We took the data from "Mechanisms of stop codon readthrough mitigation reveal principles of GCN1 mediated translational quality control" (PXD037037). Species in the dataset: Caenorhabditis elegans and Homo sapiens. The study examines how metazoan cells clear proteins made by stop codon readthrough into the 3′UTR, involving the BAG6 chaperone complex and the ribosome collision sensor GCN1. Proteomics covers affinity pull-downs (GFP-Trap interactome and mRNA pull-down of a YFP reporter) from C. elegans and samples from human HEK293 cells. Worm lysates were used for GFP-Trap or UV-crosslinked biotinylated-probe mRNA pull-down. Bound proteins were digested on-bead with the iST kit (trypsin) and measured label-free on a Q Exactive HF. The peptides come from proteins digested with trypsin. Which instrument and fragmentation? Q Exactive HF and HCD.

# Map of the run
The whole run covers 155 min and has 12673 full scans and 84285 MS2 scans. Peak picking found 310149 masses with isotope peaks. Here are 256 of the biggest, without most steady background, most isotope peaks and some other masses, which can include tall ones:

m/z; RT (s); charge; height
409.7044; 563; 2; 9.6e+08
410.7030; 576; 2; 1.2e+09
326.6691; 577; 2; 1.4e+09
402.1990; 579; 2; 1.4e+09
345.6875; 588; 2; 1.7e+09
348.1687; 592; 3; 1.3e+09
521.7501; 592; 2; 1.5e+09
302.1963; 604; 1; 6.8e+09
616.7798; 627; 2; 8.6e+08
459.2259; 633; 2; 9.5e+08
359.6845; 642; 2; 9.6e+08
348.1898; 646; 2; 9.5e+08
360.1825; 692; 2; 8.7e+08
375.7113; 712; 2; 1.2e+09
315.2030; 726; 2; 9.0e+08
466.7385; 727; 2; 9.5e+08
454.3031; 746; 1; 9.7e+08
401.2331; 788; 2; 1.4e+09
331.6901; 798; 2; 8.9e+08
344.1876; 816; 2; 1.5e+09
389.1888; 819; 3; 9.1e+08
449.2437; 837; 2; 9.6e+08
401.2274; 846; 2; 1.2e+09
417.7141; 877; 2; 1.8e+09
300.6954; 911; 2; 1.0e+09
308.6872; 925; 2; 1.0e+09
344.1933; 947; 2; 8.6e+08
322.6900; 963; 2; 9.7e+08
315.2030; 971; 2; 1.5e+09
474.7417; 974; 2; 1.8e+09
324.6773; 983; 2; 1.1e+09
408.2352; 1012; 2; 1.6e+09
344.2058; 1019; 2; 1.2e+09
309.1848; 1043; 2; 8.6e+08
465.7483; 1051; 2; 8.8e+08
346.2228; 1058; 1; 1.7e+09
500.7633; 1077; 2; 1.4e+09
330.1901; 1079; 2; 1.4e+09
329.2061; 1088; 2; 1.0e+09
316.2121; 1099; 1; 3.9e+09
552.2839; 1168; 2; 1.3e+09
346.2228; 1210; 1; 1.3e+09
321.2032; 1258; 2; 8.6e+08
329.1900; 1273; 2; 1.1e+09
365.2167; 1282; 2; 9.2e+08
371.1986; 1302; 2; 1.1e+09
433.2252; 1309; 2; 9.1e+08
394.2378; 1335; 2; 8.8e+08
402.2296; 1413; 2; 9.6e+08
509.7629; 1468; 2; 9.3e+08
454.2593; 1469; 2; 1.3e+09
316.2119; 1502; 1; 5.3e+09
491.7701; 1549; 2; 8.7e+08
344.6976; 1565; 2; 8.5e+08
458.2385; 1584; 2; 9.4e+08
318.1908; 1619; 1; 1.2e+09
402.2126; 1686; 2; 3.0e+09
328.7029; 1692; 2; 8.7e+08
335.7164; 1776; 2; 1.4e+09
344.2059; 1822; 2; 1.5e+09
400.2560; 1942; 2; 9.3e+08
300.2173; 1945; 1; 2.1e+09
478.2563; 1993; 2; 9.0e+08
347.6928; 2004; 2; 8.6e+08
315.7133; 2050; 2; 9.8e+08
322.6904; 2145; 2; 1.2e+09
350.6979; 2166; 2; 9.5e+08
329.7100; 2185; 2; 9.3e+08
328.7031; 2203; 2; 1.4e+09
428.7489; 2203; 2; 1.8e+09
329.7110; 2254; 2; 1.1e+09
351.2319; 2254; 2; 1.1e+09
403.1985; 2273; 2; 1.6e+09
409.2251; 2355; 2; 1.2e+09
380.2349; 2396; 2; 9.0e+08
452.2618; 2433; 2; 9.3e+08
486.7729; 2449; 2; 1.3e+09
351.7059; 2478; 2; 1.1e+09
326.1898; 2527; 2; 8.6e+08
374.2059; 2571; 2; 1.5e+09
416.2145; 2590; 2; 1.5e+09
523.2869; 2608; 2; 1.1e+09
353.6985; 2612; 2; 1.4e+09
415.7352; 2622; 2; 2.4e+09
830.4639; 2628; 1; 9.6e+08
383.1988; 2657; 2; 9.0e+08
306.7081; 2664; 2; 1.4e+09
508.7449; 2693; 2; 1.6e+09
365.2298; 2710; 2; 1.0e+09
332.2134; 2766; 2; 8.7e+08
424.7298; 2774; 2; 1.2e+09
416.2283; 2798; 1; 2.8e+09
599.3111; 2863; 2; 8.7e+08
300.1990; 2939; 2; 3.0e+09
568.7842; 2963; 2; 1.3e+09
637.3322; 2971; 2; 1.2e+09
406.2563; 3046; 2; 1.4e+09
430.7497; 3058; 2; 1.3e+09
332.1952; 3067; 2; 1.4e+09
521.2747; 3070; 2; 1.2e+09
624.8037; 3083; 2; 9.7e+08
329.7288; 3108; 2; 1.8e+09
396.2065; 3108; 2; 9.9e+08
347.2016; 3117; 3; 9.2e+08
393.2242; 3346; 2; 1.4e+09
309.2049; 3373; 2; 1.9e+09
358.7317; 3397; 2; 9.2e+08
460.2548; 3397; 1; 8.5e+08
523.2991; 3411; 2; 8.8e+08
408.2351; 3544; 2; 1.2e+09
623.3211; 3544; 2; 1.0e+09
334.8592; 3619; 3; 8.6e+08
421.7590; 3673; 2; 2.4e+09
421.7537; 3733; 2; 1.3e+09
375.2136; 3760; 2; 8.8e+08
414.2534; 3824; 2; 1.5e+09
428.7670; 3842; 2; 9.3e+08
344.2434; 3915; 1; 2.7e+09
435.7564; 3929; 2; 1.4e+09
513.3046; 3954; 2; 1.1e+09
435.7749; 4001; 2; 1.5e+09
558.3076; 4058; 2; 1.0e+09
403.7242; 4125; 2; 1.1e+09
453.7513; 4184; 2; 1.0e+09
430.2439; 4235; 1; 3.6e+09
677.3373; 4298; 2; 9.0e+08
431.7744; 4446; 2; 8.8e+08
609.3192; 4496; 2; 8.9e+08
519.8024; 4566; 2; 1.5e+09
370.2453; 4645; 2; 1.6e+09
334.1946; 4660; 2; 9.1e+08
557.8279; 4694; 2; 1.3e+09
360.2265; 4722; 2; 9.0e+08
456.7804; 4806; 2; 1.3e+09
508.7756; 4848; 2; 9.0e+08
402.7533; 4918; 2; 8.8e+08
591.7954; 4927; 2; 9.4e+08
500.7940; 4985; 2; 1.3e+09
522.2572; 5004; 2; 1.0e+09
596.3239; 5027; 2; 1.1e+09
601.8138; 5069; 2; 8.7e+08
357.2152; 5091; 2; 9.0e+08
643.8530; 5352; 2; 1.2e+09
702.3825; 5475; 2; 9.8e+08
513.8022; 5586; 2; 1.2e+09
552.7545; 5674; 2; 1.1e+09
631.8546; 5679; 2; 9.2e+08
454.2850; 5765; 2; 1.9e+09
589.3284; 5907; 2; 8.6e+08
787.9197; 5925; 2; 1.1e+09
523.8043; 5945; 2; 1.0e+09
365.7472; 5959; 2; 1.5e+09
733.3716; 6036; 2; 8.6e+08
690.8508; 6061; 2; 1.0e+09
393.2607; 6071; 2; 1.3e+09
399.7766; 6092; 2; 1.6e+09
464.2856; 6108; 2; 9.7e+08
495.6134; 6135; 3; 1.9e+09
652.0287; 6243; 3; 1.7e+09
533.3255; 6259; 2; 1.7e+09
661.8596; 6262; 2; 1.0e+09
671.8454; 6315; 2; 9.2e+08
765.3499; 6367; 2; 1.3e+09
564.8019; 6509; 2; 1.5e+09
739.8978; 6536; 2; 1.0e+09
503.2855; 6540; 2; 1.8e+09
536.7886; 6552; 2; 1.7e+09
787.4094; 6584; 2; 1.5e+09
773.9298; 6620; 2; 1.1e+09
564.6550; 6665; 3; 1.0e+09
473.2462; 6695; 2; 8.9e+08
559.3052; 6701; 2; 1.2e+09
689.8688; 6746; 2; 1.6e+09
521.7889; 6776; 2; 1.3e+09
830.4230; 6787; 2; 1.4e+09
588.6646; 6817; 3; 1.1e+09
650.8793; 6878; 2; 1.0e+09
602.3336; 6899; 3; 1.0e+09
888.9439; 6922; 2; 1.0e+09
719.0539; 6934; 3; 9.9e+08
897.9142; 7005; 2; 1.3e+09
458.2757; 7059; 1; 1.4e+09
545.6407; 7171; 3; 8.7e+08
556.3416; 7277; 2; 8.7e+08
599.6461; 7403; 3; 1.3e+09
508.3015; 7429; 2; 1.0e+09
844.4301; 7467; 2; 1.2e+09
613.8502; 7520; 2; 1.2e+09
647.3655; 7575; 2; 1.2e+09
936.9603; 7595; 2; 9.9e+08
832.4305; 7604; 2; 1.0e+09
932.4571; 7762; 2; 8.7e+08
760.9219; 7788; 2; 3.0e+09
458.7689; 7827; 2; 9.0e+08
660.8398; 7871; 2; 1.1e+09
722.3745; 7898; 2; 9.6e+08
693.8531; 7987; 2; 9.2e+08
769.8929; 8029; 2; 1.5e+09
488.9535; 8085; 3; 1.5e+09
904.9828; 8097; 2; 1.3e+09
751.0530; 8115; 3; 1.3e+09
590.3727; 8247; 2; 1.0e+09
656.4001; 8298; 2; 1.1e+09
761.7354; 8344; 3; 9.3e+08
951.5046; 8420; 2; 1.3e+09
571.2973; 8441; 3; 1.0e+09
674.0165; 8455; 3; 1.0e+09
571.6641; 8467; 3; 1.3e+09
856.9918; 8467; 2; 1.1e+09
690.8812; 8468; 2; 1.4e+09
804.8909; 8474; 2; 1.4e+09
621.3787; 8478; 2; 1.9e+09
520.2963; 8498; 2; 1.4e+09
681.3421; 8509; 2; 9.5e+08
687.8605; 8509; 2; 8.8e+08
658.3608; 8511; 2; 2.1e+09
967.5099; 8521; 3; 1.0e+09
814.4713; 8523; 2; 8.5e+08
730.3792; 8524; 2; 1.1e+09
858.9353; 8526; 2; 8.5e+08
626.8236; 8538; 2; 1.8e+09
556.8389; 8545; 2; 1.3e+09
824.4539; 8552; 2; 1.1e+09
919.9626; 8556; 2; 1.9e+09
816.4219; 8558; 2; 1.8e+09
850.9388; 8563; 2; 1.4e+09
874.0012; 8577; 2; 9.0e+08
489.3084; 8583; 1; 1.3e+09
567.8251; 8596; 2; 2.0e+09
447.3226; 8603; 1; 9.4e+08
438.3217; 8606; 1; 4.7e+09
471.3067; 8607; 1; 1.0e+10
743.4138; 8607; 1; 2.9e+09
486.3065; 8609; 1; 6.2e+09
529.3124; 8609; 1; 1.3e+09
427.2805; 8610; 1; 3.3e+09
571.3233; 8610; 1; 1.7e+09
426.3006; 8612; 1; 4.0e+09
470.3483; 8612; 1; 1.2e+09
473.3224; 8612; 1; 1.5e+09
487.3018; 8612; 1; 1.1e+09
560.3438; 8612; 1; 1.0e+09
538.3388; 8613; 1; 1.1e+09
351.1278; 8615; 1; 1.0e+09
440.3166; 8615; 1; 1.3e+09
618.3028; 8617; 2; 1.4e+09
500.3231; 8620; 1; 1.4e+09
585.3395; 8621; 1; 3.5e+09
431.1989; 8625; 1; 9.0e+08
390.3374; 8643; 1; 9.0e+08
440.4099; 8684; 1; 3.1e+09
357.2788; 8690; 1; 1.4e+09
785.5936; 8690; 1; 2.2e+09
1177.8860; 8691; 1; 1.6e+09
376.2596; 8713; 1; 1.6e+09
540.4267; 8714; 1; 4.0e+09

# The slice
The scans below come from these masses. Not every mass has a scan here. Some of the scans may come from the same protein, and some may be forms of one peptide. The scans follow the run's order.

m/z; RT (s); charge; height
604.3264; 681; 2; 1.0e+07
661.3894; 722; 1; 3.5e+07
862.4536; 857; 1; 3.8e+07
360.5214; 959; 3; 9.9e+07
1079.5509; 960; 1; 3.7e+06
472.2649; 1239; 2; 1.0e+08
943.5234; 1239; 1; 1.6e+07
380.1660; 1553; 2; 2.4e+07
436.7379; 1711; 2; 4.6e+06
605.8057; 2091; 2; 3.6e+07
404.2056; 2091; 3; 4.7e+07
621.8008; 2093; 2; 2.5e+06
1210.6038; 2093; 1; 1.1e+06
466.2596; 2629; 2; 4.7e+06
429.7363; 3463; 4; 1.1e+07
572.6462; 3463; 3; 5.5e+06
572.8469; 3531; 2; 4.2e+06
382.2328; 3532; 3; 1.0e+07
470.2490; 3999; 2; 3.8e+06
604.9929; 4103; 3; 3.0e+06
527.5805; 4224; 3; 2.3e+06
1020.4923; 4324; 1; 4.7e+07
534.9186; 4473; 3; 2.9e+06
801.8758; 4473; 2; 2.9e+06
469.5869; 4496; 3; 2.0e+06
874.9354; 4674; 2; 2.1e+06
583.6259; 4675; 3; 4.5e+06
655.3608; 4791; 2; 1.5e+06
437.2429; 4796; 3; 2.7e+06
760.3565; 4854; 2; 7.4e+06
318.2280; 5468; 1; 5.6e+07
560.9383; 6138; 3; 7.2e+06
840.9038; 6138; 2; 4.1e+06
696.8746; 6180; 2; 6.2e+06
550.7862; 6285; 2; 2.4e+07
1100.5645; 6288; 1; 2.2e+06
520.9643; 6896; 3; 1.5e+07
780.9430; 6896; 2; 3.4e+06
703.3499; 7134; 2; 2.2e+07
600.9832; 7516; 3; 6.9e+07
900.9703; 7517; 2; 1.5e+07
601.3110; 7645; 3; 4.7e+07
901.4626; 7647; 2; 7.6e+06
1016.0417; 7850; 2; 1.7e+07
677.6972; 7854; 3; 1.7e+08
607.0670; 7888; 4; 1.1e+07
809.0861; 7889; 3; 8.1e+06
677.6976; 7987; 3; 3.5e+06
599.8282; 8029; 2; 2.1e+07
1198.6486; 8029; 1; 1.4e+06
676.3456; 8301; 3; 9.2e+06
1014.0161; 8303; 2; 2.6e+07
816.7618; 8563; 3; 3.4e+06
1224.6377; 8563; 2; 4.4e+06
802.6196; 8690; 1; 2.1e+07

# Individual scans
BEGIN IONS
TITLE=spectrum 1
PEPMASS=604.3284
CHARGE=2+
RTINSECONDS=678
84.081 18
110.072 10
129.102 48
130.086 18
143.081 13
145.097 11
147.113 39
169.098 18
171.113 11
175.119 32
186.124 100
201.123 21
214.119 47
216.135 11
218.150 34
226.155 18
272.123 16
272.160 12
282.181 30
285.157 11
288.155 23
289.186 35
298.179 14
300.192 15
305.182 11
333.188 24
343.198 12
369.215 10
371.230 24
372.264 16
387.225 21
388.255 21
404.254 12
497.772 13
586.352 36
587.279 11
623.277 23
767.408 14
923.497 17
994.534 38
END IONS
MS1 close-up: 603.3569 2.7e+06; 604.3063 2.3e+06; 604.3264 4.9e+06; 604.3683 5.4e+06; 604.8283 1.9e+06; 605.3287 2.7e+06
Candidates, best first:
* NVAGVHEEPKK (prob. 99%)
Fragment matches:
  84.08 immonium K-NH3
  110.07 immonium H
  129.10 y_1-H2O
  130.09 y_1-NH3
  147.11 y_1
  186.12 a_2
  214.12 b_2
  285.16 b_3
  372.26 y_3
  497.77 y_9^2
  767.41 y_6
  923.50 y_8
  994.53 y_9

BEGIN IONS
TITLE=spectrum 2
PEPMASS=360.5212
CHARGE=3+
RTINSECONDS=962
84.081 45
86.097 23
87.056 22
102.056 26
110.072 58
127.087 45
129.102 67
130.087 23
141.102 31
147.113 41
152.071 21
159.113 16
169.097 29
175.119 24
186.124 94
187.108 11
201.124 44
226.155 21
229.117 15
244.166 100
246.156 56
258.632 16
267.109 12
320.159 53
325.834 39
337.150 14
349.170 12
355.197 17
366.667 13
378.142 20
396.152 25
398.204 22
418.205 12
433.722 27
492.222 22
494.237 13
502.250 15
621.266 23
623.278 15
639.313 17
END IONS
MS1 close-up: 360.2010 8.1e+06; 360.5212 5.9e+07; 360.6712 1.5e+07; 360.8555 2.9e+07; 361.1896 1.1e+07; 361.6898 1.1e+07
Against scan 1, this peptide measures about 128.10 Da lighter. The peaks in common include scan 1's y_1. Shifted by that mass, divided by the ion's charge: that scan's y_3 to 244.17 (y_2 here), y_6 to 639.31 (y_5 here), y_9^2 to 433.72 (y_8^2 here).
Candidates, best first:
* NVAGVHEEPK (prob. 99%)
Fragment matches:
  84.08 immonium K-NH3
  87.06 a_1
  102.06 immonium E
  110.07 immonium H
  129.10 y_1-H2O
  130.09 y_1-NH3
  147.11 y_1
  186.12 a_2
  187.11 y_3^2
  226.16 y_2-H2O
  244.17 y_2
  267.11 int HE
  320.16 y_5^2
  355.20 y_3-H2O
  378.14 int HEE-H2O
  396.15 int HEE
  398.20 y_7^2
  433.72 y_8^2
  502.25 y_4
  639.31 y_5

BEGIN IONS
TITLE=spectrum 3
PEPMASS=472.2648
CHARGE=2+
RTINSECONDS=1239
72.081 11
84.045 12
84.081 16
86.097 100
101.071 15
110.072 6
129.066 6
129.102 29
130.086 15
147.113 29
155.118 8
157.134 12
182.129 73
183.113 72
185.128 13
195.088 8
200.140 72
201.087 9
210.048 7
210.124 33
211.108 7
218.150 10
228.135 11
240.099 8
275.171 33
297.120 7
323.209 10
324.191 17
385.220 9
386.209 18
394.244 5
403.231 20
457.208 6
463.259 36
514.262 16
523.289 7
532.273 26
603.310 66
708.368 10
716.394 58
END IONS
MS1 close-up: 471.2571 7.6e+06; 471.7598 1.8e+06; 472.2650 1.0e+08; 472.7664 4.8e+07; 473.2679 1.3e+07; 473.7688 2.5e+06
Candidates, best first:
* QVLAEQGAK (prob. 99%)
Fragment matches:
  72.08 immonium V
  84.05 immonium E-H2O
  84.08 immonium K-NH3
  86.10 immonium L/I
  101.07 a_1
  129.07 int GA
  129.10 y_1-H2O
  130.09 y_1-NH3
  147.11 y_1
  157.13 int LA-CO
  185.13 int LA
  200.14 a_2
  201.09 int AE
  210.12 b_2-H2O
  211.11 b_2-NH3
  218.15 y_2
  228.14 b_2
  275.17 y_3
  323.21 b_3-H2O
  324.19 b_3-NH3
  385.22 y_4-H2O
  394.24 b_4-H2O
  403.23 y_4
  463.26 precursor-H2O^2
  514.26 y_5-H2O
  523.29 b_5-H2O
  532.27 y_5
  603.31 y_6
  708.37 b_7-H2O
  716.39 y_7

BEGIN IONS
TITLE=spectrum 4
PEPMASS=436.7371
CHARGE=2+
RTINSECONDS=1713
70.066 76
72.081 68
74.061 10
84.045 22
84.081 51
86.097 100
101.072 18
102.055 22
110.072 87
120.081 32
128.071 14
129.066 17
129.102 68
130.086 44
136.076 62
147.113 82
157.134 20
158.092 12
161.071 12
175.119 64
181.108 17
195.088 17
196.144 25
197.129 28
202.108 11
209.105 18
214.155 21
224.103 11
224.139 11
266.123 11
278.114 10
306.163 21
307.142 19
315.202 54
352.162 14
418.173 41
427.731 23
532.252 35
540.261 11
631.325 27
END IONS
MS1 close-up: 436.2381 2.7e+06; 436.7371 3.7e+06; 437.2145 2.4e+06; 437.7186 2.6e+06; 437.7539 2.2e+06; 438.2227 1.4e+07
Candidates, best first:
* QLVGC(+57.02)PAK (prob. 99%)
Fragment matches:
  70.07 immonium P
  72.08 immonium V
  84.05 immonium Q-NH3
  84.08 immonium K-NH3
  86.10 immonium L/I
  101.07 a_1
  129.10 y_1-H2O
  130.09 y_1-NH3
  147.11 y_1
  214.16 a_2
  224.14 b_2-H2O
  315.20 y_3
  427.73 precursor-H2O^2
  532.25 y_5
  540.26 b_5-H2O
  631.33 y_6

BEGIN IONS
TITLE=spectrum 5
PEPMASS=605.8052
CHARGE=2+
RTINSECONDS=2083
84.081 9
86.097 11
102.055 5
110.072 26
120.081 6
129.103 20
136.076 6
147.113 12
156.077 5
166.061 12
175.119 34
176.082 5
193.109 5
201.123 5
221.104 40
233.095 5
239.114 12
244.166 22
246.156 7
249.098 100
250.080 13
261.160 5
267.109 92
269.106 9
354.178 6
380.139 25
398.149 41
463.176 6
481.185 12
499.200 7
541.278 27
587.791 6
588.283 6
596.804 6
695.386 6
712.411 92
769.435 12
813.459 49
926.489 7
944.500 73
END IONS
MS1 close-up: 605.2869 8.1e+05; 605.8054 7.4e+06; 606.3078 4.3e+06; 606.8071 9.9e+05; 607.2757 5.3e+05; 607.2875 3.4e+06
Candidates, best first:
* EHMTPQQLAR (prob. 99%)
Fragment matches:
  86.10 immonium L/I
  102.06 a_1
  110.07 immonium H
  175.12 y_1
  233.10 int MT
  239.11 a_2
  246.16 y_2
  249.10 b_2-H2O
  267.11 b_2
  269.11 int HM
  354.18 int PQQ
  380.14 b_3-H2O
  398.15 b_3
  481.19 b_4-H2O
  499.20 b_4
  541.28 y_9^2
  596.80 precursor-H2O^2
  695.39 y_6-NH3
  712.41 y_6
  813.46 y_7
  926.49 y_8-H2O
  944.50 y_8

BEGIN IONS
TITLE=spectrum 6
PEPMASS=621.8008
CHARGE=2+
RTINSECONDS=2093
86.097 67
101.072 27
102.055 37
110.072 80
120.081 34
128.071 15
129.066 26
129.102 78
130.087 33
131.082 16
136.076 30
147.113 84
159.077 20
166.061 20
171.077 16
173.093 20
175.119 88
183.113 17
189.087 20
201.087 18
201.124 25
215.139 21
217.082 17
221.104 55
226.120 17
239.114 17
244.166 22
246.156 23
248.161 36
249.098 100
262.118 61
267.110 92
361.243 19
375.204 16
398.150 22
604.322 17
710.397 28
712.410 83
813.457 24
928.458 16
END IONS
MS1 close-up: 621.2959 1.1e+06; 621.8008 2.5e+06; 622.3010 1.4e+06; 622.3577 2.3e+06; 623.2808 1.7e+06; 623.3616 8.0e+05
Candidates, best first: not identified

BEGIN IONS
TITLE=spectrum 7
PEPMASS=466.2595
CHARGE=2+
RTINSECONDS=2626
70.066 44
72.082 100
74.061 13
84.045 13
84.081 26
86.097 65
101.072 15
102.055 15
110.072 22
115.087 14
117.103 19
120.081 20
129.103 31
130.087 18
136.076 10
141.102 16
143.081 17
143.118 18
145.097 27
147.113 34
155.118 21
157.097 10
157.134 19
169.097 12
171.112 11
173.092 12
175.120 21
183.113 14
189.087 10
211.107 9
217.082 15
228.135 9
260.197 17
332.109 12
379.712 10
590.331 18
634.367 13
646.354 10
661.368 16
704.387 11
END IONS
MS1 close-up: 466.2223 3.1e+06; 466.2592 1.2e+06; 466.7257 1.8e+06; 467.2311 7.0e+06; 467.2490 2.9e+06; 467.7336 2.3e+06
Candidates, best first:
* VQDDTILK (prob. 90%)
Fragment matches:
  72.08 immonium V
  74.06 immonium T
  84.05 immonium Q-NH3
  84.08 immonium K-NH3
  86.10 immonium L/I
  101.07 immonium Q
  129.10 y_1-H2O
  130.09 y_1-NH3
  147.11 y_1
  211.11 b_2-NH3
  228.14 b_2
  260.20 y_2
  332.11 int DDT
  704.39 y_6

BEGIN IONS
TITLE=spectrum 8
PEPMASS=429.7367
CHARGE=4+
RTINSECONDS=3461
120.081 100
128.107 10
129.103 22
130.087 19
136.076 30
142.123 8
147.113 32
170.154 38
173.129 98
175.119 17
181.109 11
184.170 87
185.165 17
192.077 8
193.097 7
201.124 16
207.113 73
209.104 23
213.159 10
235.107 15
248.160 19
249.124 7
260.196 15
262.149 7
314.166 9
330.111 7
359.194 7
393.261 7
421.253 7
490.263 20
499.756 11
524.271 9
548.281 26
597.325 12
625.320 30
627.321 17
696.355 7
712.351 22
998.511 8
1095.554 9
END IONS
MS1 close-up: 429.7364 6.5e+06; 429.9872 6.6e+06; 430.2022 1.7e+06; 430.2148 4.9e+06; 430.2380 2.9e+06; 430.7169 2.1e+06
Candidates, best first:
* SILVAHPSGNIHEVSR (prob. 90%)
Fragment matches:
  173.13 a_2
  175.12 y_1
  201.12 b_2
  262.15 y_2
  314.17 y_5^2
  490.26 y_4
  499.76 y_9^2
  548.28 y_10^2
  627.32 y_5
  998.51 y_9
  1095.55 y_10

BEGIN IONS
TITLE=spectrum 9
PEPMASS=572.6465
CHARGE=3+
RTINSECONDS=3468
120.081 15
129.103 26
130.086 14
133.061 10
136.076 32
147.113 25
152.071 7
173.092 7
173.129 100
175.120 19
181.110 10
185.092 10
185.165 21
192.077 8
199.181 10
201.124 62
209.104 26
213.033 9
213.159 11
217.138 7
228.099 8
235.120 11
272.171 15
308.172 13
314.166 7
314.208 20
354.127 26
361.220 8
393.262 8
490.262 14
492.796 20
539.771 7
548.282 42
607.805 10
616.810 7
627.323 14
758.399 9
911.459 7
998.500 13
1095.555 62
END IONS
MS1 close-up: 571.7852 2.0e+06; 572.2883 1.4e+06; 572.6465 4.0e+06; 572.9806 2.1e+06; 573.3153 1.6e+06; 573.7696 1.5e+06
The same neutral mass as scan 8, at another charge and at about the same time. Recurring here: that scan's b_2, y_1, y_4, y_5, y_5^2, y_9, y_10 and y_10^2.
Candidates, best first:
* SILVAHPSGNIHEVSR (prob. 99%)
Fragment matches:
  173.13 a_2
  175.12 y_1
  181.11 int AH-CO
  185.09 int PS
  185.17 int LV-CO
  201.12 b_2
  209.10 int AH
  213.16 int LV
  235.12 int HP
  308.17 int VAH
  314.17 y_5^2
  314.21 b_3
  361.22 y_3
  490.26 y_4
  539.77 y_10-NH3^2
  548.28 y_10^2
  607.81 y_11-H2O^2
  616.81 y_11^2
  627.32 y_5
  758.40 y_14^2
  911.46 y_8
  998.50 y_9
  1095.56 y_10

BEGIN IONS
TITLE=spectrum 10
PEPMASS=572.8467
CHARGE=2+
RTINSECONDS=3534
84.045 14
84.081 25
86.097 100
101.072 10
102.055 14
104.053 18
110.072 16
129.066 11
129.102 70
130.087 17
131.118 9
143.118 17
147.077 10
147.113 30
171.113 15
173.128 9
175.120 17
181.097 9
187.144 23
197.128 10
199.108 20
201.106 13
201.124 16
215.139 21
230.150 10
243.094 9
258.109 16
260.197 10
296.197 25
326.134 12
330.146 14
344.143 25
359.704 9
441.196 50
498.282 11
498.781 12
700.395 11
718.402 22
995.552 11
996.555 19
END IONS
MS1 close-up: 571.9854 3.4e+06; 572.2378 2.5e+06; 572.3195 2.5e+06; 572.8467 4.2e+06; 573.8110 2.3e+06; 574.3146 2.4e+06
Candidates, best first:
* LSLLPVHTHK (prob. 90%)
Fragment matches:
  84.08 immonium K-NH3
  86.10 immonium L/I
  110.07 immonium H
  129.10 y_1-H2O
  130.09 y_1-NH3
  147.11 y_1
  173.13 a_2
  201.12 b_2
  296.20 b_3-H2O
  359.70 y_6^2
  700.40 y_6-H2O
  718.40 y_6

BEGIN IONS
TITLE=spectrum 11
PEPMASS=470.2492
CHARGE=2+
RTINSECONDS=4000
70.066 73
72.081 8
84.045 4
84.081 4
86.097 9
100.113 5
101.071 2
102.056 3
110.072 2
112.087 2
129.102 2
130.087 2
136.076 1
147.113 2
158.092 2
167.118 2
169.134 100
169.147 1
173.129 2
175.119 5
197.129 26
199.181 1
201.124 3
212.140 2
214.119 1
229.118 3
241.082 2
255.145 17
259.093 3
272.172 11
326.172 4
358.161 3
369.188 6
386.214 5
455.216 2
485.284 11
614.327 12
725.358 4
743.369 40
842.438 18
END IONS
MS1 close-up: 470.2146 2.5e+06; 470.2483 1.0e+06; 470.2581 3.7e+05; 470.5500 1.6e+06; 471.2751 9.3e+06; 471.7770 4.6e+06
Candidates, best first:
* PVEEVNPR (prob. 99%)
Fragment matches:
  70.07 immonium P
  72.08 immonium V
  84.05 immonium E-H2O
  102.06 immonium E
  112.09 immonium R-NH3
  158.09 y_1-NH3
  169.13 a_2
  175.12 y_1
  197.13 b_2
  201.12 int VE-CO
  214.12 int VN
  229.12 int VE
  241.08 int EE-H2O
  255.15 y_2-NH3
  259.09 int EE
  272.17 y_2
  326.17 b_3
  358.16 int VEE
  369.19 y_3-NH3
  386.21 y_3
  455.22 b_4
  485.28 y_4
  614.33 y_5
  725.36 y_6-H2O
  743.37 y_6
  842.44 y_7

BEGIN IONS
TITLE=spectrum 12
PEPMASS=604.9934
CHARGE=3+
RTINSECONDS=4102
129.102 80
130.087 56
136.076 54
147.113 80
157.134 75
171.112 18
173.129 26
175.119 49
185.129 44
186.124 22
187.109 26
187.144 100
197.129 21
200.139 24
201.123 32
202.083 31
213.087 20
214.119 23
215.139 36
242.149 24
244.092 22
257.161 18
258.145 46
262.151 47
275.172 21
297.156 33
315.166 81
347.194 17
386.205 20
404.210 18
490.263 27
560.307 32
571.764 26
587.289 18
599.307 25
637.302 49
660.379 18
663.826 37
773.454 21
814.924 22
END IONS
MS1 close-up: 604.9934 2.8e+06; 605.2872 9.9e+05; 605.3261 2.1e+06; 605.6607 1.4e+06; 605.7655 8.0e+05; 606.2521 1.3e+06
Candidates, best first:
* ALAHREELYNEVLQK (prob. 90%)
Fragment matches:
  129.10 y_1-H2O
  130.09 y_1-NH3
  136.08 immonium Y
  147.11 y_1
  157.13 a_2
  185.13 b_2
  257.16 y_2-H2O
  258.15 y_2-NH3
  275.17 y_2
  404.21 b_7^2
  599.31 b_10^2
  663.83 b_11^2
  814.92 y_13^2

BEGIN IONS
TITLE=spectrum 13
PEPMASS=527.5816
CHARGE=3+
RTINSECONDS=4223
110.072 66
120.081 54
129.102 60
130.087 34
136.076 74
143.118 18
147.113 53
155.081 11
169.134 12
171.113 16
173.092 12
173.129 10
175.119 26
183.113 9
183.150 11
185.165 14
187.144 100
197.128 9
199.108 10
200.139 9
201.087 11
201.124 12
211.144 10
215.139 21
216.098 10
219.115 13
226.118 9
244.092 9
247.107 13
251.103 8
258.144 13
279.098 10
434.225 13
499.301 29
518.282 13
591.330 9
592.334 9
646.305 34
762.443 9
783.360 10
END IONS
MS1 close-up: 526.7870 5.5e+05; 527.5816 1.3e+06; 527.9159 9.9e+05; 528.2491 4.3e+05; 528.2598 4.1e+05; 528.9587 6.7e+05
Candidates, best first:
* TLYDSAFHPDTGEK (prob. 90%)
Fragment matches:
  110.07 immonium H
  120.08 immonium F
  129.10 y_1-H2O
  130.09 y_1-NH3
  136.08 immonium Y
  147.11 y_1
  187.14 a_2
  197.13 b_2-H2O
  215.14 b_2
  219.12 int AF
  251.10 int YD-CO
  258.14 y_2-H2O
  279.10 int YD
  434.23 y_4
  646.31 y_6
  783.36 y_7

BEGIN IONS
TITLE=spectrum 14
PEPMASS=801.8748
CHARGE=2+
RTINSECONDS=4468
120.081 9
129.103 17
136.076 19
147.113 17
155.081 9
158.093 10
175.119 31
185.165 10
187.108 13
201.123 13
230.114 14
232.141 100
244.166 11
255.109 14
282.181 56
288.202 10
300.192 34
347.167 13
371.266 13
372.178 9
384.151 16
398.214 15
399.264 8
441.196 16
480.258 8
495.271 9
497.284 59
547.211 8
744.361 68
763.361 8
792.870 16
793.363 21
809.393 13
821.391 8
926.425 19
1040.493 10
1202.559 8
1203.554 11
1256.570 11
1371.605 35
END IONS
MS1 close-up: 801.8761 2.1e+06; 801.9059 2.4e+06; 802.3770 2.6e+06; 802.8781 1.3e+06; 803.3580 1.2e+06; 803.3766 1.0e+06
Candidates, best first:
* DREYIYSISEDGR (prob. 99%)
Fragment matches:
  136.08 immonium Y
  158.09 y_1-NH3
  175.12 y_1
  201.12 int SI
  232.14 y_2
  255.11 b_2-NH3
  347.17 y_3
  384.15 b_3-NH3
  547.21 b_4-NH3
  744.36 y_12^2
  763.36 y_7
  792.87 precursor-H2O^2
  793.36 precursor-NH3^2
  926.43 y_8
  1040.49 b_8
  1202.56 y_10
  1203.55 y_10 iso1
  1256.57 b_10
  1371.61 b_11

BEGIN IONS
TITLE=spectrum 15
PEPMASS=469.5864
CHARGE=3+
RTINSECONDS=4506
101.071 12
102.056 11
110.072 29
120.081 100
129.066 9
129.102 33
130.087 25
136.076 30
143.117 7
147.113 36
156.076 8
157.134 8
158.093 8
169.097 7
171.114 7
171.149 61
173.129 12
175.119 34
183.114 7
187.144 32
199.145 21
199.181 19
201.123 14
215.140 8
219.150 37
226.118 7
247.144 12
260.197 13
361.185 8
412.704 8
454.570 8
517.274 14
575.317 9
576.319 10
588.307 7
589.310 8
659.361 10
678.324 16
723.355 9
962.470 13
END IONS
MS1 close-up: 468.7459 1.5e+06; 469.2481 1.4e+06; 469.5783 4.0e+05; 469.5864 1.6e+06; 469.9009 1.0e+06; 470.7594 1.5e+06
Candidates, best first:
* VVFVNSATHFSAK (prob. 90%)
Fragment matches:
  110.07 immonium H
  120.08 immonium F
  129.10 y_1-H2O
  130.09 y_1-NH3
  147.11 y_1
  171.15 a_2
  199.15 b_2
  201.12 y_2-NH3
  219.15 int VF-CO
  247.14 int VF
  361.19 int FVN
  589.31 y_5
  962.47 y_9

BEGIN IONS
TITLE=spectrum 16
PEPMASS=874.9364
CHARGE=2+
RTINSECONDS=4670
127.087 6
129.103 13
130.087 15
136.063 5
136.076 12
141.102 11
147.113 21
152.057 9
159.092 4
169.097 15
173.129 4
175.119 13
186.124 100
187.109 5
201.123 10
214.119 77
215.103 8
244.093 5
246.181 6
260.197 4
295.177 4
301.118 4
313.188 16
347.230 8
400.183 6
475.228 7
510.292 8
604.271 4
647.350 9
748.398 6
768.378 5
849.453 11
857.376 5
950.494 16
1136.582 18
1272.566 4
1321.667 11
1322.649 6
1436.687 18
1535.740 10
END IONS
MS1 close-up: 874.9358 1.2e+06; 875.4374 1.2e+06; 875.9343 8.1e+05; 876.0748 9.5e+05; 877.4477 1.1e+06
Candidates, best first:
* NVVN(+0.98)GQWTTTHYTVK (prob. 90%)
* NVVNGQ(+0.98)WTTTHYTVK (prob. 5%)
Too few site-determining ions to place the modification firmly.
Fragment matches (first sequence):
  129.10 y_1-H2O
  130.09 y_1-NH3
  136.08 immonium Y
  147.11 y_1
  159.09 immonium W
  173.13 int TV-CO
  186.12 a_2
  187.11 int VN(+0.98)-CO
  201.12 int TV
  214.12 b_2
  215.10 int VN(+0.98)
  246.18 y_2
  295.18 b_3-H2O
  313.19 b_3
  347.23 y_3
  400.18 int VN(+0.98)GQ
  510.29 y_4
  647.35 y_5
  748.40 y_6
  768.38 y_13^2
  849.45 y_7
  950.49 y_8
  1136.58 y_9
  1321.67 y_11
  1436.69 y_12
  1535.74 y_13

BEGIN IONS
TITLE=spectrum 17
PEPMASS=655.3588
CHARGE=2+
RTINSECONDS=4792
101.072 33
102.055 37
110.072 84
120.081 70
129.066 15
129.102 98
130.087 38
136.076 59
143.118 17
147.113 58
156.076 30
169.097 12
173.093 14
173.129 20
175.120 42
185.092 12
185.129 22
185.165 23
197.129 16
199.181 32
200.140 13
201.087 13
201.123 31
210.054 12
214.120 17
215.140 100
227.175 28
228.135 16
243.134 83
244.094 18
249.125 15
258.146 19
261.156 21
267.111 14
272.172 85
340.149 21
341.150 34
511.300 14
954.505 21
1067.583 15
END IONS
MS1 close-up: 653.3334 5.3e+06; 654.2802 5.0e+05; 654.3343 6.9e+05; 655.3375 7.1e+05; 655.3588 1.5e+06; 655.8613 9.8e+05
Candidates, best first:
* LELSLQDHINK (prob. 99%)
Fragment matches:
  101.07 immonium Q
  102.06 immonium E
  110.07 immonium H
  129.10 y_1-H2O
  130.09 y_1-NH3
  147.11 y_1
  215.14 a_2
  243.13 b_2
  261.16 y_2
  511.30 y_4
  954.51 y_8
  1067.58 y_9

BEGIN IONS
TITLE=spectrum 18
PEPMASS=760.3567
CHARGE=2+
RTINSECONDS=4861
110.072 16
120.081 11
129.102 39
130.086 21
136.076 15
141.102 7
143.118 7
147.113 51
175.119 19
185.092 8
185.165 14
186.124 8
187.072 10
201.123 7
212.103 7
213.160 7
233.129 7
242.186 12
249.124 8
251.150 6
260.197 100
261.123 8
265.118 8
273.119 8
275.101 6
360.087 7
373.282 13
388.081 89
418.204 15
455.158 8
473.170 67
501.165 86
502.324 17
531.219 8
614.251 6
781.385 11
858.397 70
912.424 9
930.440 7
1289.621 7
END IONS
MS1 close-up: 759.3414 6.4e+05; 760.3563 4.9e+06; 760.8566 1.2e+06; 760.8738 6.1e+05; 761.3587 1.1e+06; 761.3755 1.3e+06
Candidates, best first:
* EFTNGIPVEDGEGR (prob. 60%)
Fragment matches:
  120.08 immonium F
  175.12 y_1
  249.12 a_2
  418.20 y_4
  531.22 b_5-H2O
  858.40 y_8

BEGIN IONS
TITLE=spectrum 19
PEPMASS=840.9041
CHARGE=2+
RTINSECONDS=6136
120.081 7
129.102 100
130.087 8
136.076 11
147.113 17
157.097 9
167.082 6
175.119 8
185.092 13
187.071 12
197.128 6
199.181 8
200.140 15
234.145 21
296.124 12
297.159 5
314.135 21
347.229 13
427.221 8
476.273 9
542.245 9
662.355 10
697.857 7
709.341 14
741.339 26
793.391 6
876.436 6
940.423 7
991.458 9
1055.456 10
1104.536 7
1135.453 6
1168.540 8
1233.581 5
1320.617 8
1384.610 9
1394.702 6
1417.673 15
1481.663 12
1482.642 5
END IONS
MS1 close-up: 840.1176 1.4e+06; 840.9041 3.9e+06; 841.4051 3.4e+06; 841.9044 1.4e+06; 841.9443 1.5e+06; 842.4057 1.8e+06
Candidates, best first:
* AKPSEIDM(+15.99)MWELSK (prob. 90%)
* AKPSEIDMM(+15.99)WELSK (prob. 5%)
Too few site-determining ions to place the modification firmly.
Fragment matches (first sequence):
  129.10 y_1-H2O
  130.09 y_1-NH3
  147.11 y_1
  200.14 b_2
  234.15 y_2
  296.12 int PSE-H2O
  314.14 int PSE
  347.23 y_3
  427.22 int PSEI
  476.27 y_4
  542.25 int PSEID
  662.36 y_5
  709.34 y_12-CH4SO^2
  741.34 y_12^2
  793.39 y_6
  940.42 y_7
  991.46 y_8-CH4SO
  1055.46 y_8
  1104.54 y_9-CH4SO
  1168.54 y_9
  1233.58 y_10-CH4SO
  1320.62 y_11-CH4SO
  1384.61 y_11
  1417.67 y_12-CH4SO
  1481.66 y_12

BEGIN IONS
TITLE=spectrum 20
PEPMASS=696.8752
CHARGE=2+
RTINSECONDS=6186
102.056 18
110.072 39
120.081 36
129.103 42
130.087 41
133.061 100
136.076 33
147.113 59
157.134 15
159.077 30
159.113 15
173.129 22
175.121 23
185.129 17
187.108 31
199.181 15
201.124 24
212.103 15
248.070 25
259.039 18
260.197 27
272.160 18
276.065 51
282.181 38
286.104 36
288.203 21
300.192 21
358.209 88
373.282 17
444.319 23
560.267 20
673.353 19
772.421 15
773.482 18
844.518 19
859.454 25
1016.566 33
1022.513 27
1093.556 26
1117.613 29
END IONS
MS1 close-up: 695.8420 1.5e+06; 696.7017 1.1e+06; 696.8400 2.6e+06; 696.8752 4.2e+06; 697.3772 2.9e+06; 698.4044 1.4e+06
Candidates, best first:
* VSIAYSVLSDPNK (prob. 99%)
Fragment matches:
  129.10 y_1-H2O
  130.09 y_1-NH3
  136.08 immonium Y
  147.11 y_1
  159.11 a_2
  187.11 b_2
  272.16 int SIA
  282.18 b_3-H2O
  300.19 b_3
  358.21 y_3
  560.27 y_5
  673.35 y_6
  772.42 y_7
  859.45 y_8
  1022.51 y_9
  1093.56 y_10
Likely also present: DC(+57.02)TGDASEIALLK [z=2] - y_2 260.20, b_2 276.07, y_3 373.28, y_4 444.32, y_7 773.48, y_8 844.52, y_10 1016.57, y_11 1117.61

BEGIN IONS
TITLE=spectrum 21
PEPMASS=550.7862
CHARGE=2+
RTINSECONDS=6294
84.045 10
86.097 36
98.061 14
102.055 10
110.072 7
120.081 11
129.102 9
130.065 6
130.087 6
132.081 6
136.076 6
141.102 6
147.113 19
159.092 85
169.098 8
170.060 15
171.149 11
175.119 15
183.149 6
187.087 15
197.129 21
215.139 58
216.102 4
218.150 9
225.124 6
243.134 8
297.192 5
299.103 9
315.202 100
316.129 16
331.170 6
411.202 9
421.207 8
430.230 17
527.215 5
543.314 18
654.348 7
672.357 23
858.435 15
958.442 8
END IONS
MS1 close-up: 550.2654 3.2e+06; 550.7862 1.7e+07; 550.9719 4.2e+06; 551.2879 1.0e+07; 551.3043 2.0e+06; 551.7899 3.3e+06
Candidates, best first:
* ELWEIDPAK (prob. 99%)
Fragment matches:
  84.05 immonium E-H2O
  86.10 immonium L/I
  102.06 a_1
  129.10 y_1-H2O
  130.09 y_1-NH3
  141.10 int PA-CO
  147.11 y_1
  159.09 immonium W
  169.10 int PA
  215.14 a_2
  218.15 y_2
  225.12 b_2-H2O
  243.13 b_2
  297.19 y_3-H2O
  315.20 y_3
  316.13 int WE
  411.20 b_3-H2O
  421.21 y_7-NH3^2
  430.23 y_4
  543.31 y_5
  654.35 y_6-H2O
  672.36 y_6
  858.44 y_7

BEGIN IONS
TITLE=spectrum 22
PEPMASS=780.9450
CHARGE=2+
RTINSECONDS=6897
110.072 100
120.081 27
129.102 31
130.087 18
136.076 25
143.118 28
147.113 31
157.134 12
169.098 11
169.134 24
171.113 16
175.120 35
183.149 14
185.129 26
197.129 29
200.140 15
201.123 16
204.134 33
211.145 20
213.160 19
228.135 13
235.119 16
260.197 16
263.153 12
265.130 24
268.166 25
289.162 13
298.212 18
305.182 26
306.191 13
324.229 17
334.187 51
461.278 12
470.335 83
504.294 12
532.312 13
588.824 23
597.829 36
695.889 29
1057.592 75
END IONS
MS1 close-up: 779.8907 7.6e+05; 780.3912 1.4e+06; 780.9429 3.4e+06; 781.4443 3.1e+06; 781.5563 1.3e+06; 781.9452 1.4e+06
Candidates, best first:
* AVPVHPSDILNLTGK (prob. 99%)
Fragment matches:
  110.07 immonium H
  129.10 y_1-H2O
  130.09 y_1-NH3
  143.12 a_2
  147.11 y_1
  169.13 int VP-CO
  171.11 b_2
  197.13 int VP
  200.14 int LN-CO
  204.13 y_2
  228.14 int LN
  235.12 int HP
  268.17 b_3
  305.18 y_3
  334.19 int PVH
  504.29 b_5
  532.31 y_5
  588.82 y_11-H2O^2
  597.83 y_11^2
  695.89 y_13^2
  1057.59 y_10

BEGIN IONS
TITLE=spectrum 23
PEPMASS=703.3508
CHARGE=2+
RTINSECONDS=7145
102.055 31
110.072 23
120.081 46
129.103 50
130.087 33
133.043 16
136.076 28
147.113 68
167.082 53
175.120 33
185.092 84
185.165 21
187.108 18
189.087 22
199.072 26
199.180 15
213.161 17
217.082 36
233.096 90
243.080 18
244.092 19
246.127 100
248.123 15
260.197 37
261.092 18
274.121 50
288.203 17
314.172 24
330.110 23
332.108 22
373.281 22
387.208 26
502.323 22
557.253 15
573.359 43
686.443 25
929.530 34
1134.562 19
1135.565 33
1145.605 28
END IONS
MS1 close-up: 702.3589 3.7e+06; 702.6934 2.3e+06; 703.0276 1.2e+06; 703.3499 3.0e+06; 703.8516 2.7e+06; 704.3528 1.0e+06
Candidates, best first:
* EMSEDQLAEIIK (prob. 99%)
Fragment matches:
  102.06 a_1
  129.10 y_1-H2O
  130.09 y_1-NH3
  147.11 y_1
  233.10 a_2
  243.08 b_2-H2O
  260.20 y_2
  261.09 b_2
  314.17 int LAE
  330.11 b_3-H2O
  332.11 int SED
  373.28 y_3
  502.32 y_4
  573.36 y_5
  686.44 y_6
  929.53 y_8
  1145.61 y_10

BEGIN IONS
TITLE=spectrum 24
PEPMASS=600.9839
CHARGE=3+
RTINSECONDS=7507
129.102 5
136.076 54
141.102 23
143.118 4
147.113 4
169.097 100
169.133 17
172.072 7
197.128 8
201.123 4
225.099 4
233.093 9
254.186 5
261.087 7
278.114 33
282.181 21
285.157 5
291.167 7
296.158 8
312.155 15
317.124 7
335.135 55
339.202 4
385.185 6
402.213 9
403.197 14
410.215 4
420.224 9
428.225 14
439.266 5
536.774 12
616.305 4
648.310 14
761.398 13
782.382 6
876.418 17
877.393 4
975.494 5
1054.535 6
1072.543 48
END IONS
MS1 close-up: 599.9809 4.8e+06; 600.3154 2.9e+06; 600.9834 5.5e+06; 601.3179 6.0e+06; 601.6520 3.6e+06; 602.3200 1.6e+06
Candidates, best first:
* YNGIPAIPVDIGYHSGK (prob. 99%)
Fragment matches:
  129.10 y_1-H2O
  136.08 immonium Y
  141.10 int PA-CO
  147.11 y_1
  169.10 int PA
  169.13 int PV-CO
  172.07 int NG
  197.13 int PV
  225.10 int HS
  261.09 b_2-NH3
  278.11 b_2
  282.18 int IPA
  285.16 int NGI
  291.17 y_3
  312.16 int PVD
  317.12 b_3-H2O
  335.14 b_3
  339.20 int GIPA
  410.22 y_4-H2O
  428.23 y_4
  536.77 y_10^2
  616.31 b_6
  648.31 y_6
  761.40 y_7
  876.42 y_8
  975.49 y_9
  1054.54 y_10-H2O
  1072.54 y_10

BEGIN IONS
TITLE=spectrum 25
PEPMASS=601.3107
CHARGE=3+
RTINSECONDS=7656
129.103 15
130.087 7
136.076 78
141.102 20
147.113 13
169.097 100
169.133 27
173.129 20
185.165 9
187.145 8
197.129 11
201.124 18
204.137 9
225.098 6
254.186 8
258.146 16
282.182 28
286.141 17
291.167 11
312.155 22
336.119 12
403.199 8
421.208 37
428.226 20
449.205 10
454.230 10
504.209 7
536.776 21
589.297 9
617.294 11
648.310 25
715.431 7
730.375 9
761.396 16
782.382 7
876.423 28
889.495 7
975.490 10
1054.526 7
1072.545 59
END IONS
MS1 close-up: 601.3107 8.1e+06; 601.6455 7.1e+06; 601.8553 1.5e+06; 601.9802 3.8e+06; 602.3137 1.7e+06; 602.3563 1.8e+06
Compared with scan 24, this peptide measures about 0.98 Da heavier. The peaks in common include scan 24's y_3, y_4, y_6, y_7, y_8, y_9, y_10 and y_10^2. Moved by the same mass: that scan's b_3 to 336.12, b_6 to 617.29.
Candidates, best first:
* YN(+0.98)GIPAIPVDIGYHSGK (prob. 98%)
Fragment matches:
  129.10 y_1-H2O
  130.09 y_1-NH3
  136.08 immonium Y
  141.10 int PA-CO
  147.11 y_1
  169.10 int PA
  169.13 int PV-CO
  197.13 int PV
  204.14 y_2
  225.10 int HS
  282.18 int IPA
  286.14 int N(+0.98)GI
  291.17 y_3
  312.16 int PVD
  336.12 b_3
  421.21 a_4
  428.23 y_4
  449.21 b_4
  536.78 y_10^2
  589.30 a_6
  617.29 b_6
  648.31 y_6
  730.38 b_7
  761.40 y_7
  876.42 y_8
  975.49 y_9
  1054.53 y_10-H2O
  1072.55 y_10

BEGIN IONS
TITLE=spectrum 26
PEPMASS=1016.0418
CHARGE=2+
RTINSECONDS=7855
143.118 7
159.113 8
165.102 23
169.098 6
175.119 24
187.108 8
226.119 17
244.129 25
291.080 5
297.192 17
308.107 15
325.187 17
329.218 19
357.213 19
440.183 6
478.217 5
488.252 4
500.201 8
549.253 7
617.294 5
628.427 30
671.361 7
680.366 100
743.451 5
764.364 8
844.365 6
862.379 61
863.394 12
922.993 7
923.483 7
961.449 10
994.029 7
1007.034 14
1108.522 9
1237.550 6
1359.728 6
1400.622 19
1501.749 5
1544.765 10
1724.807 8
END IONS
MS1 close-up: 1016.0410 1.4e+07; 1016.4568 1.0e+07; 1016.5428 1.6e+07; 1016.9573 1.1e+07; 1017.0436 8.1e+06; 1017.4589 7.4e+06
Candidates, best first:
* SVGIISDGTETVEDIAIRR (prob. 90%)
Fragment matches:
  159.11 a_2
  169.10 b_2-H2O
  175.12 y_1
  187.11 b_2
  226.12 b_3-H2O
  244.13 b_3
  329.22 a_4
  357.21 b_4
  628.43 y_5
  671.36 y_12-H2O^2
  680.37 y_12^2
  743.45 y_6
  922.99 y_17^2
  1007.03 precursor-H2O^2
  1359.73 y_12
  1544.77 y_14-NH3
Likely also present: FC(+57.02)PAGVYEFVPSEADESK [z=2] - b_2 308.11, y_4 478.22, y_5 549.25, y_8 862.38, y_9 961.45, y_10 1108.52, y_12 1400.62, y_16 1724.81

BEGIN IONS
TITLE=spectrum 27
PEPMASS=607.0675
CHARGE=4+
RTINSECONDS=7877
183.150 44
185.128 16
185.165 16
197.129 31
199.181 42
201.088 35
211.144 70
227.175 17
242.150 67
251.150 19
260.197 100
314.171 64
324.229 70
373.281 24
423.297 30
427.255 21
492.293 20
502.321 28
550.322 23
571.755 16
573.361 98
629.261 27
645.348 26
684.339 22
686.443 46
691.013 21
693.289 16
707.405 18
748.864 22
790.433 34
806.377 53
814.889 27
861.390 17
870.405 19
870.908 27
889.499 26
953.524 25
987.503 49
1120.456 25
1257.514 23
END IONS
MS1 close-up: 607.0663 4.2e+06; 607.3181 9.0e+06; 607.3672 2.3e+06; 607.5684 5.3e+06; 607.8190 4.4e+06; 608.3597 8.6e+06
Relative to scan 23, this peptide measures about 1019.55 Da heavier. The peaks in common include that scan's y_2, y_3, y_4, y_5 and y_6.
Candidates, best first:
* AAVIHGSDLREMSEDQLAEIIK (prob. 99%)
Fragment matches:
  242.15 b_3
  260.20 y_2
  314.17 int LAE
  373.28 y_3
  427.26 int LAEI
  492.29 b_5
  502.32 y_4
  573.36 y_5
  684.34 b_13^2
  686.44 y_6
  691.01 y_18^3
  748.86 b_14^2
  806.38 b_15^2
  870.41 b_16^2
  870.91 b_16^2 iso1

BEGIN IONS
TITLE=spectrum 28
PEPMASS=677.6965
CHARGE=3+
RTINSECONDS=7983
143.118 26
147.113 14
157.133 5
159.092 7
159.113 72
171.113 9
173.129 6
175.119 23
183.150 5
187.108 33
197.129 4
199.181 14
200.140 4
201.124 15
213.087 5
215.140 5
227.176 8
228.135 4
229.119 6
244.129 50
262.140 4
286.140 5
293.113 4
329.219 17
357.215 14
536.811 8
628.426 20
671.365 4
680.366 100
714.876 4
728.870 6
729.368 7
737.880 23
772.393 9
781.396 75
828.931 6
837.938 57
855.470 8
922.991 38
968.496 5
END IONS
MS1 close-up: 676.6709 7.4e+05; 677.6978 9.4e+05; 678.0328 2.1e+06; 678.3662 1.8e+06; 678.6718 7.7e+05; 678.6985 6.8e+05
The same neutral mass as scan 26, at another charge, but 2 min later. Shared peaks include scan 26's b_2, b_3, b_4, y_1, y_5, y_12^2 and y_17^2.
Candidates, best first:
* SVGIISDGTETVEDIAIRR (prob. 99%)
Fragment matches:
  143.12 int GI-CO
  159.11 a_2
  171.11 int GI
  173.13 int IS-CO
  175.12 y_1
  187.11 b_2
  199.18 int II-CO
  201.12 int IS
  227.18 int II
  229.12 int VE
  244.13 b_3
  329.22 a_4
  357.22 b_4
  536.81 y_9^2
  628.43 y_5
  671.37 y_12-H2O^2
  680.37 y_12^2
  728.87 y_13-H2O^2
  729.37 y_13-H2O^2 iso1
  737.88 y_13^2
  772.39 y_14-H2O^2
  781.40 y_14^2
  828.93 y_15-H2O^2
  837.94 y_15^2
  855.47 y_7-NH3
  922.99 y_17^2

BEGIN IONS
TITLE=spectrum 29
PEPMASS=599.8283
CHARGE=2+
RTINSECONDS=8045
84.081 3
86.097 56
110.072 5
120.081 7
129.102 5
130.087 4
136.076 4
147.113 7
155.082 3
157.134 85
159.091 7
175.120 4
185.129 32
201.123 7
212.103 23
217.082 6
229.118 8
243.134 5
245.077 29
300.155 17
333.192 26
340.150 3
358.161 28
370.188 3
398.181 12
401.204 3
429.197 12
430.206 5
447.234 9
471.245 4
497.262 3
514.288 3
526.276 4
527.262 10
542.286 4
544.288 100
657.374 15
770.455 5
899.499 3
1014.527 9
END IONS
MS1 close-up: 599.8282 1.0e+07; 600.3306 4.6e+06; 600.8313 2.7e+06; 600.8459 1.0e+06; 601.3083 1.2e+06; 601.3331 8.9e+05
Candidates, best first:
* ALDELIPNWK (prob. 99%)
Fragment matches:
  84.08 immonium K-NH3
  86.10 immonium L/I
  129.10 y_1-H2O
  130.09 y_1-NH3
  147.11 y_1
  157.13 a_2
  159.09 immonium W
  185.13 b_2
  201.12 int LD-CO
  212.10 int PN
  217.08 int DE-CO
  229.12 int LD
  243.13 int EL
  245.08 int DE
  300.16 b_3
  333.19 y_2
  340.15 int LDE-H2O
  358.16 int LDE
  398.18 int PNW
  401.20 a_4
  429.20 b_4
  430.21 y_3-NH3
  447.23 y_3
  471.25 int LDEL
  514.29 a_5
  526.28 y_4-H2O
  527.26 y_4-NH3
  542.29 b_5
  544.29 y_4
  657.37 y_5
  770.46 y_6
  899.50 y_7
  1014.53 y_8

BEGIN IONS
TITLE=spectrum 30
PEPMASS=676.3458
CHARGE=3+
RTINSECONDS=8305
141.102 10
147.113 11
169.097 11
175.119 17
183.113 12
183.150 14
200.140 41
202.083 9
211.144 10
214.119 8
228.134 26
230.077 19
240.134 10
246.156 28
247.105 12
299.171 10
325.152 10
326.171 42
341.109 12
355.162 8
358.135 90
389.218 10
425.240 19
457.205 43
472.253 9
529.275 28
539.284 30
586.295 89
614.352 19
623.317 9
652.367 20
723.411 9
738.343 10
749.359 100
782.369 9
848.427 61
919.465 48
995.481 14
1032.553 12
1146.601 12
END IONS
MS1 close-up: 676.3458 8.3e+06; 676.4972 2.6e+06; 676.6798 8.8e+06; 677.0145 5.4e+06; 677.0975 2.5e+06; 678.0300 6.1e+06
Candidates, best first:
* NDQVPLDVNLAVYGGPEAR (prob. 99%)
Fragment matches:
  175.12 y_1
  183.15 int PL-CO
  200.14 int QV-CO
  202.08 a_2
  211.14 int PL
  214.12 int VN
  228.13 int QV
  230.08 b_2
  246.16 y_2
  299.17 int NLA
  326.17 int PLD
  341.11 b_3-NH3
  355.16 int GPEA
  358.14 b_3
  425.24 int VPLD
  457.21 b_4
  472.25 y_4
  529.28 y_5
  539.28 int PLDVN
  586.30 y_6
  652.37 int PLDVNL
  749.36 y_7
  782.37 b_7
  848.43 y_8
  919.47 y_9
  995.48 b_9
  1032.55 y_10
  1146.60 y_11

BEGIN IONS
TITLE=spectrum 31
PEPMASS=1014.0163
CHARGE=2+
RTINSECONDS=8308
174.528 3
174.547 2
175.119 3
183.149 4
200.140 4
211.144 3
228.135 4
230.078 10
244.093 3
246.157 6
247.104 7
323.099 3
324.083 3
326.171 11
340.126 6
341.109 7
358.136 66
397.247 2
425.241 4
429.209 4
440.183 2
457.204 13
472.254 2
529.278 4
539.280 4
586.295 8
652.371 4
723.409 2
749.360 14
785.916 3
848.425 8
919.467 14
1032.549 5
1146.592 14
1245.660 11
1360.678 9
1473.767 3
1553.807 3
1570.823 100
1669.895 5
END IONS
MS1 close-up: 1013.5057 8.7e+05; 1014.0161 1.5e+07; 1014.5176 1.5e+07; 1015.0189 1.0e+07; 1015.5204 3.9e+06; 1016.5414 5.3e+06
The same neutral mass as scan 30, at another charge and at about the same time. Recurring here: that scan's y_4, y_5, y_6, y_7, y_8, y_9, y_10 and y_11.
Candidates, best first:
* NDQVPLDVNLAVYGGPEAR (prob. 99%)
Fragment matches:
  175.12 y_1
  183.15 int PL-CO
  200.14 int QV-CO
  211.14 int PL
  228.14 int QV
  230.08 b_2
  244.09 int DQ
  246.16 y_2
  326.17 int PLD
  340.13 b_3-H2O
  341.11 b_3-NH3
  358.14 b_3
  425.24 int VPLD
  429.21 a_4
  440.18 b_4-NH3
  457.20 b_4
  472.25 y_4
  529.28 y_5
  539.28 int PLDVN
  586.30 y_6
  652.37 int PLDVNL
  749.36 y_7
  785.92 y_15^2
  848.43 y_8
  919.47 y_9
  1032.55 y_10
  1146.59 y_11
  1245.66 y_12
  1360.68 y_13
  1473.77 y_14
  1553.81 y_15-NH3
  1570.82 y_15
  1669.90 y_16

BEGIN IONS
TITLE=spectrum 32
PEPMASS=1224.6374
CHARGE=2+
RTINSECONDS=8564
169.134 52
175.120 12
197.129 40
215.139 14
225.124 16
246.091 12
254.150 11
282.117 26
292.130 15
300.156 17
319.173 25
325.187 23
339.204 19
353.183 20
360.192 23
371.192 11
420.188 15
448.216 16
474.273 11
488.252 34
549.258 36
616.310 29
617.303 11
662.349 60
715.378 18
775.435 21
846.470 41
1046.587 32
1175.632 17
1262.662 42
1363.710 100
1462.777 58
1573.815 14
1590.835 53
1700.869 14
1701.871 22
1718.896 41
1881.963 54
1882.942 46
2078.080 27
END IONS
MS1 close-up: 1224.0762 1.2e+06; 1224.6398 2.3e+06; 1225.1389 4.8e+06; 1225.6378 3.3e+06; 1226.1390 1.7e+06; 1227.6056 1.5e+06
Candidates, best first:
* ELGAPVYQQVTSESIAILTESGR (prob. 99%)
Fragment matches:
  169.13 int PV-CO
  175.12 y_1
  197.13 int PV
  215.14 a_2
  225.12 b_2-H2O
  292.13 int YQ
  300.16 b_3
  319.17 y_3
  325.19 int GAPV
  339.20 int LGAP
  353.18 b_4-H2O
  360.19 int PVY
  371.19 b_4
  420.19 int YQQ
  448.22 y_4
  488.25 int PVYQ
  616.31 int PVYQQ
  662.35 y_6
  715.38 int PVYQQV
  775.44 y_7
  846.47 y_8
  1046.59 y_10
  1175.63 y_11
  1262.66 y_12
  1363.71 y_13
  1462.78 y_14
  1573.82 y_15-NH3
  1590.84 y_15
  1701.87 y_16-NH3
  1718.90 y_16
  1881.96 y_17
  2078.08 y_19

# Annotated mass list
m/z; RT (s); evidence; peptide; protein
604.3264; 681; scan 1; NVAGVHEEPKK; HIG1 domain-containing protein (Q21524)
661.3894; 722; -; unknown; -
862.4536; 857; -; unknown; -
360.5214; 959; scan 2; NVAGVHEEPK; HIG1 domain-containing protein (Q21524)
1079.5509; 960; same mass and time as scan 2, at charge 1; NVAGVHEEPK; HIG1 domain-containing protein (Q21524)
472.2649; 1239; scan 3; QVLAEQGAK; nuo-1
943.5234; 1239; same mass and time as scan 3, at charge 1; QVLAEQGAK; nuo-1
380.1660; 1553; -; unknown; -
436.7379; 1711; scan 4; QLVGC(+57.02)PAK; emc-1
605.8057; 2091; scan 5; EHMTPQQLAR; HIG1 domain-containing protein (Q21524)
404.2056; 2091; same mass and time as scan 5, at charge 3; EHMTPQQLAR; HIG1 domain-containing protein (Q21524)
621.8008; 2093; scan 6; unknown; -
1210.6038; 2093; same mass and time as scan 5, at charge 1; EHMTPQQLAR; HIG1 domain-containing protein (Q21524)
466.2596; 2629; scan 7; VQDDTILK; dnj-16
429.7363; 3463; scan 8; SILVAHPSGNIHEVSR; emc-1
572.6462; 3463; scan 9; SILVAHPSGNIHEVSR; emc-1
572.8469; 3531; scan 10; LSLLPVHTHK; emc-1
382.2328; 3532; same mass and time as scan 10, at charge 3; LSLLPVHTHK; emc-1
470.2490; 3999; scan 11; PVEEVNPR; eat-6
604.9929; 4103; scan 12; ALAHREELYNEVLQK; dnj-16
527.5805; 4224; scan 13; TLYDSAFHPDTGEK; sfxn-1.4
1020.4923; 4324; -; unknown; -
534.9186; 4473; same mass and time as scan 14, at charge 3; DREYIYSISEDGR; emc-1
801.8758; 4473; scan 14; DREYIYSISEDGR; emc-1
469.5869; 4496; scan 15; VVFVNSATHFSAK; emc-1
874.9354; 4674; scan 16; NVVN(+0.98)GQWTTTHYTVK (site uncertain); let-721
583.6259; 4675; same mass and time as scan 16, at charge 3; NVVN(+0.98)GQWTTTHYTVK (site uncertain); let-721
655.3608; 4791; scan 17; LELSLQDHINK; sfxn-1.4
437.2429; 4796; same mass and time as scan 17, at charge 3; LELSLQDHINK; sfxn-1.4
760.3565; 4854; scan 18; EFTNGIPVEDGEGR (uncertain); sfxn-1.4, if the peptide is right
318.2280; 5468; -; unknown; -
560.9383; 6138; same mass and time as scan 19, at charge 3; AKPSEIDM(+15.99)MWELSK (site uncertain); nuo-1
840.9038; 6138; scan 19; AKPSEIDM(+15.99)MWELSK (site uncertain); nuo-1
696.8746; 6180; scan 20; VSIAYSVLSDPNK; dnj-16
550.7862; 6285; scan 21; ELWEIDPAK; let-721
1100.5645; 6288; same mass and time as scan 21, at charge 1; ELWEIDPAK; let-721
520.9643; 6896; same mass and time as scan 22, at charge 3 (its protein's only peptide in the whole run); AVPVHPSDILNLTGK; BgtE (Q9XWG8) (rests on one peptide)
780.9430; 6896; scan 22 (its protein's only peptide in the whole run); AVPVHPSDILNLTGK; BgtE (Q9XWG8) (rests on one peptide)
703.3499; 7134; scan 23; EMSEDQLAEIIK; eat-6
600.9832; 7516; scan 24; YNGIPAIPVDIGYHSGK; HIG1 domain-containing protein (Q21524)
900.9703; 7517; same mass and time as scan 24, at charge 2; YNGIPAIPVDIGYHSGK; HIG1 domain-containing protein (Q21524)
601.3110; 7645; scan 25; YN(+0.98)GIPAIPVDIGYHSGK; HIG1 domain-containing protein (Q21524)
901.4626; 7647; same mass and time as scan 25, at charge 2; YN(+0.98)GIPAIPVDIGYHSGK; HIG1 domain-containing protein (Q21524)
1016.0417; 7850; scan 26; SVGIISDGTETVEDIAIRR; eat-6
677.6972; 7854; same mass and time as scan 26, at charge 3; SVGIISDGTETVEDIAIRR; eat-6
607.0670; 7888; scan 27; AAVIHGSDLREMSEDQLAEIIK; eat-6
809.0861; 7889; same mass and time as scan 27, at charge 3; AAVIHGSDLREMSEDQLAEIIK; eat-6
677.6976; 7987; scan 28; SVGIISDGTETVEDIAIRR; eat-6
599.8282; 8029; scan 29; ALDELIPNWK; let-721
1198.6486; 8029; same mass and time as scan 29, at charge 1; ALDELIPNWK; let-721
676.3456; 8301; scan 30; NDQVPLDVNLAVYGGPEAR; let-721
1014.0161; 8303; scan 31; NDQVPLDVNLAVYGGPEAR; let-721
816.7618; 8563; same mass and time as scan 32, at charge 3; ELGAPVYQQVTSESIAILTESGR; let-721
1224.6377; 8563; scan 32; ELGAPVYQQVTSESIAILTESGR; let-721
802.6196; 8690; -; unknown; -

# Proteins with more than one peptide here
- Scans 1, 2, 5, 24 and 25: 4 peptides of HIG1 domain-containing protein (CELE_M05D6.5, Q21524). These scans cover residues 10-20, 28-37 and 45-61 of its 143 residues.
- Scans 3 and 19: 2 peptides of NADH dehydrogenase [ubiquinone] flavoprotein 1, mitochondrial (nuo-1, Q17880). These scans cover residues 415-428 and 467-475 of its 479 residues.
- Scans 4, 8, 9, 10, 14 and 15: 5 peptides of ER membrane protein complex subunit 1 (emc-1, H2L0C0). These scans cover residues 31-38, 91-103, 314-326, 582-591 and 813-828 of its 946 residues.
- Scans 7, 12 and 20: 3 peptides of J domain-containing protein (dnj-16, C1P627). These scans cover residues 79-91 and 350-372 of its 395 residues.
- Scans 11, 23, 26, 27 and 28: 4 peptides of Sodium/potassium-transporting ATPase subunit alpha (eat-6, P90735). These scans cover residues 603-621, 624-631 and 635-656 of its 996 residues.
- Scans 13 and 17: 2 peptides of Sidoreflexin (sfxn-1.4, Q18666). These scans cover residues 76-89 and 302-312 of its 326 residues. Scan 18 may belong here too.
- Scans 16, 21, 29, 30, 31 and 32: 5 peptides of Electron transfer flavoprotein-ubiquinone oxidoreductase, mitochondrial (let-721, Q11190). These scans cover residues 17-31, 105-137, 257-265 and 520-538 of its 597 residues.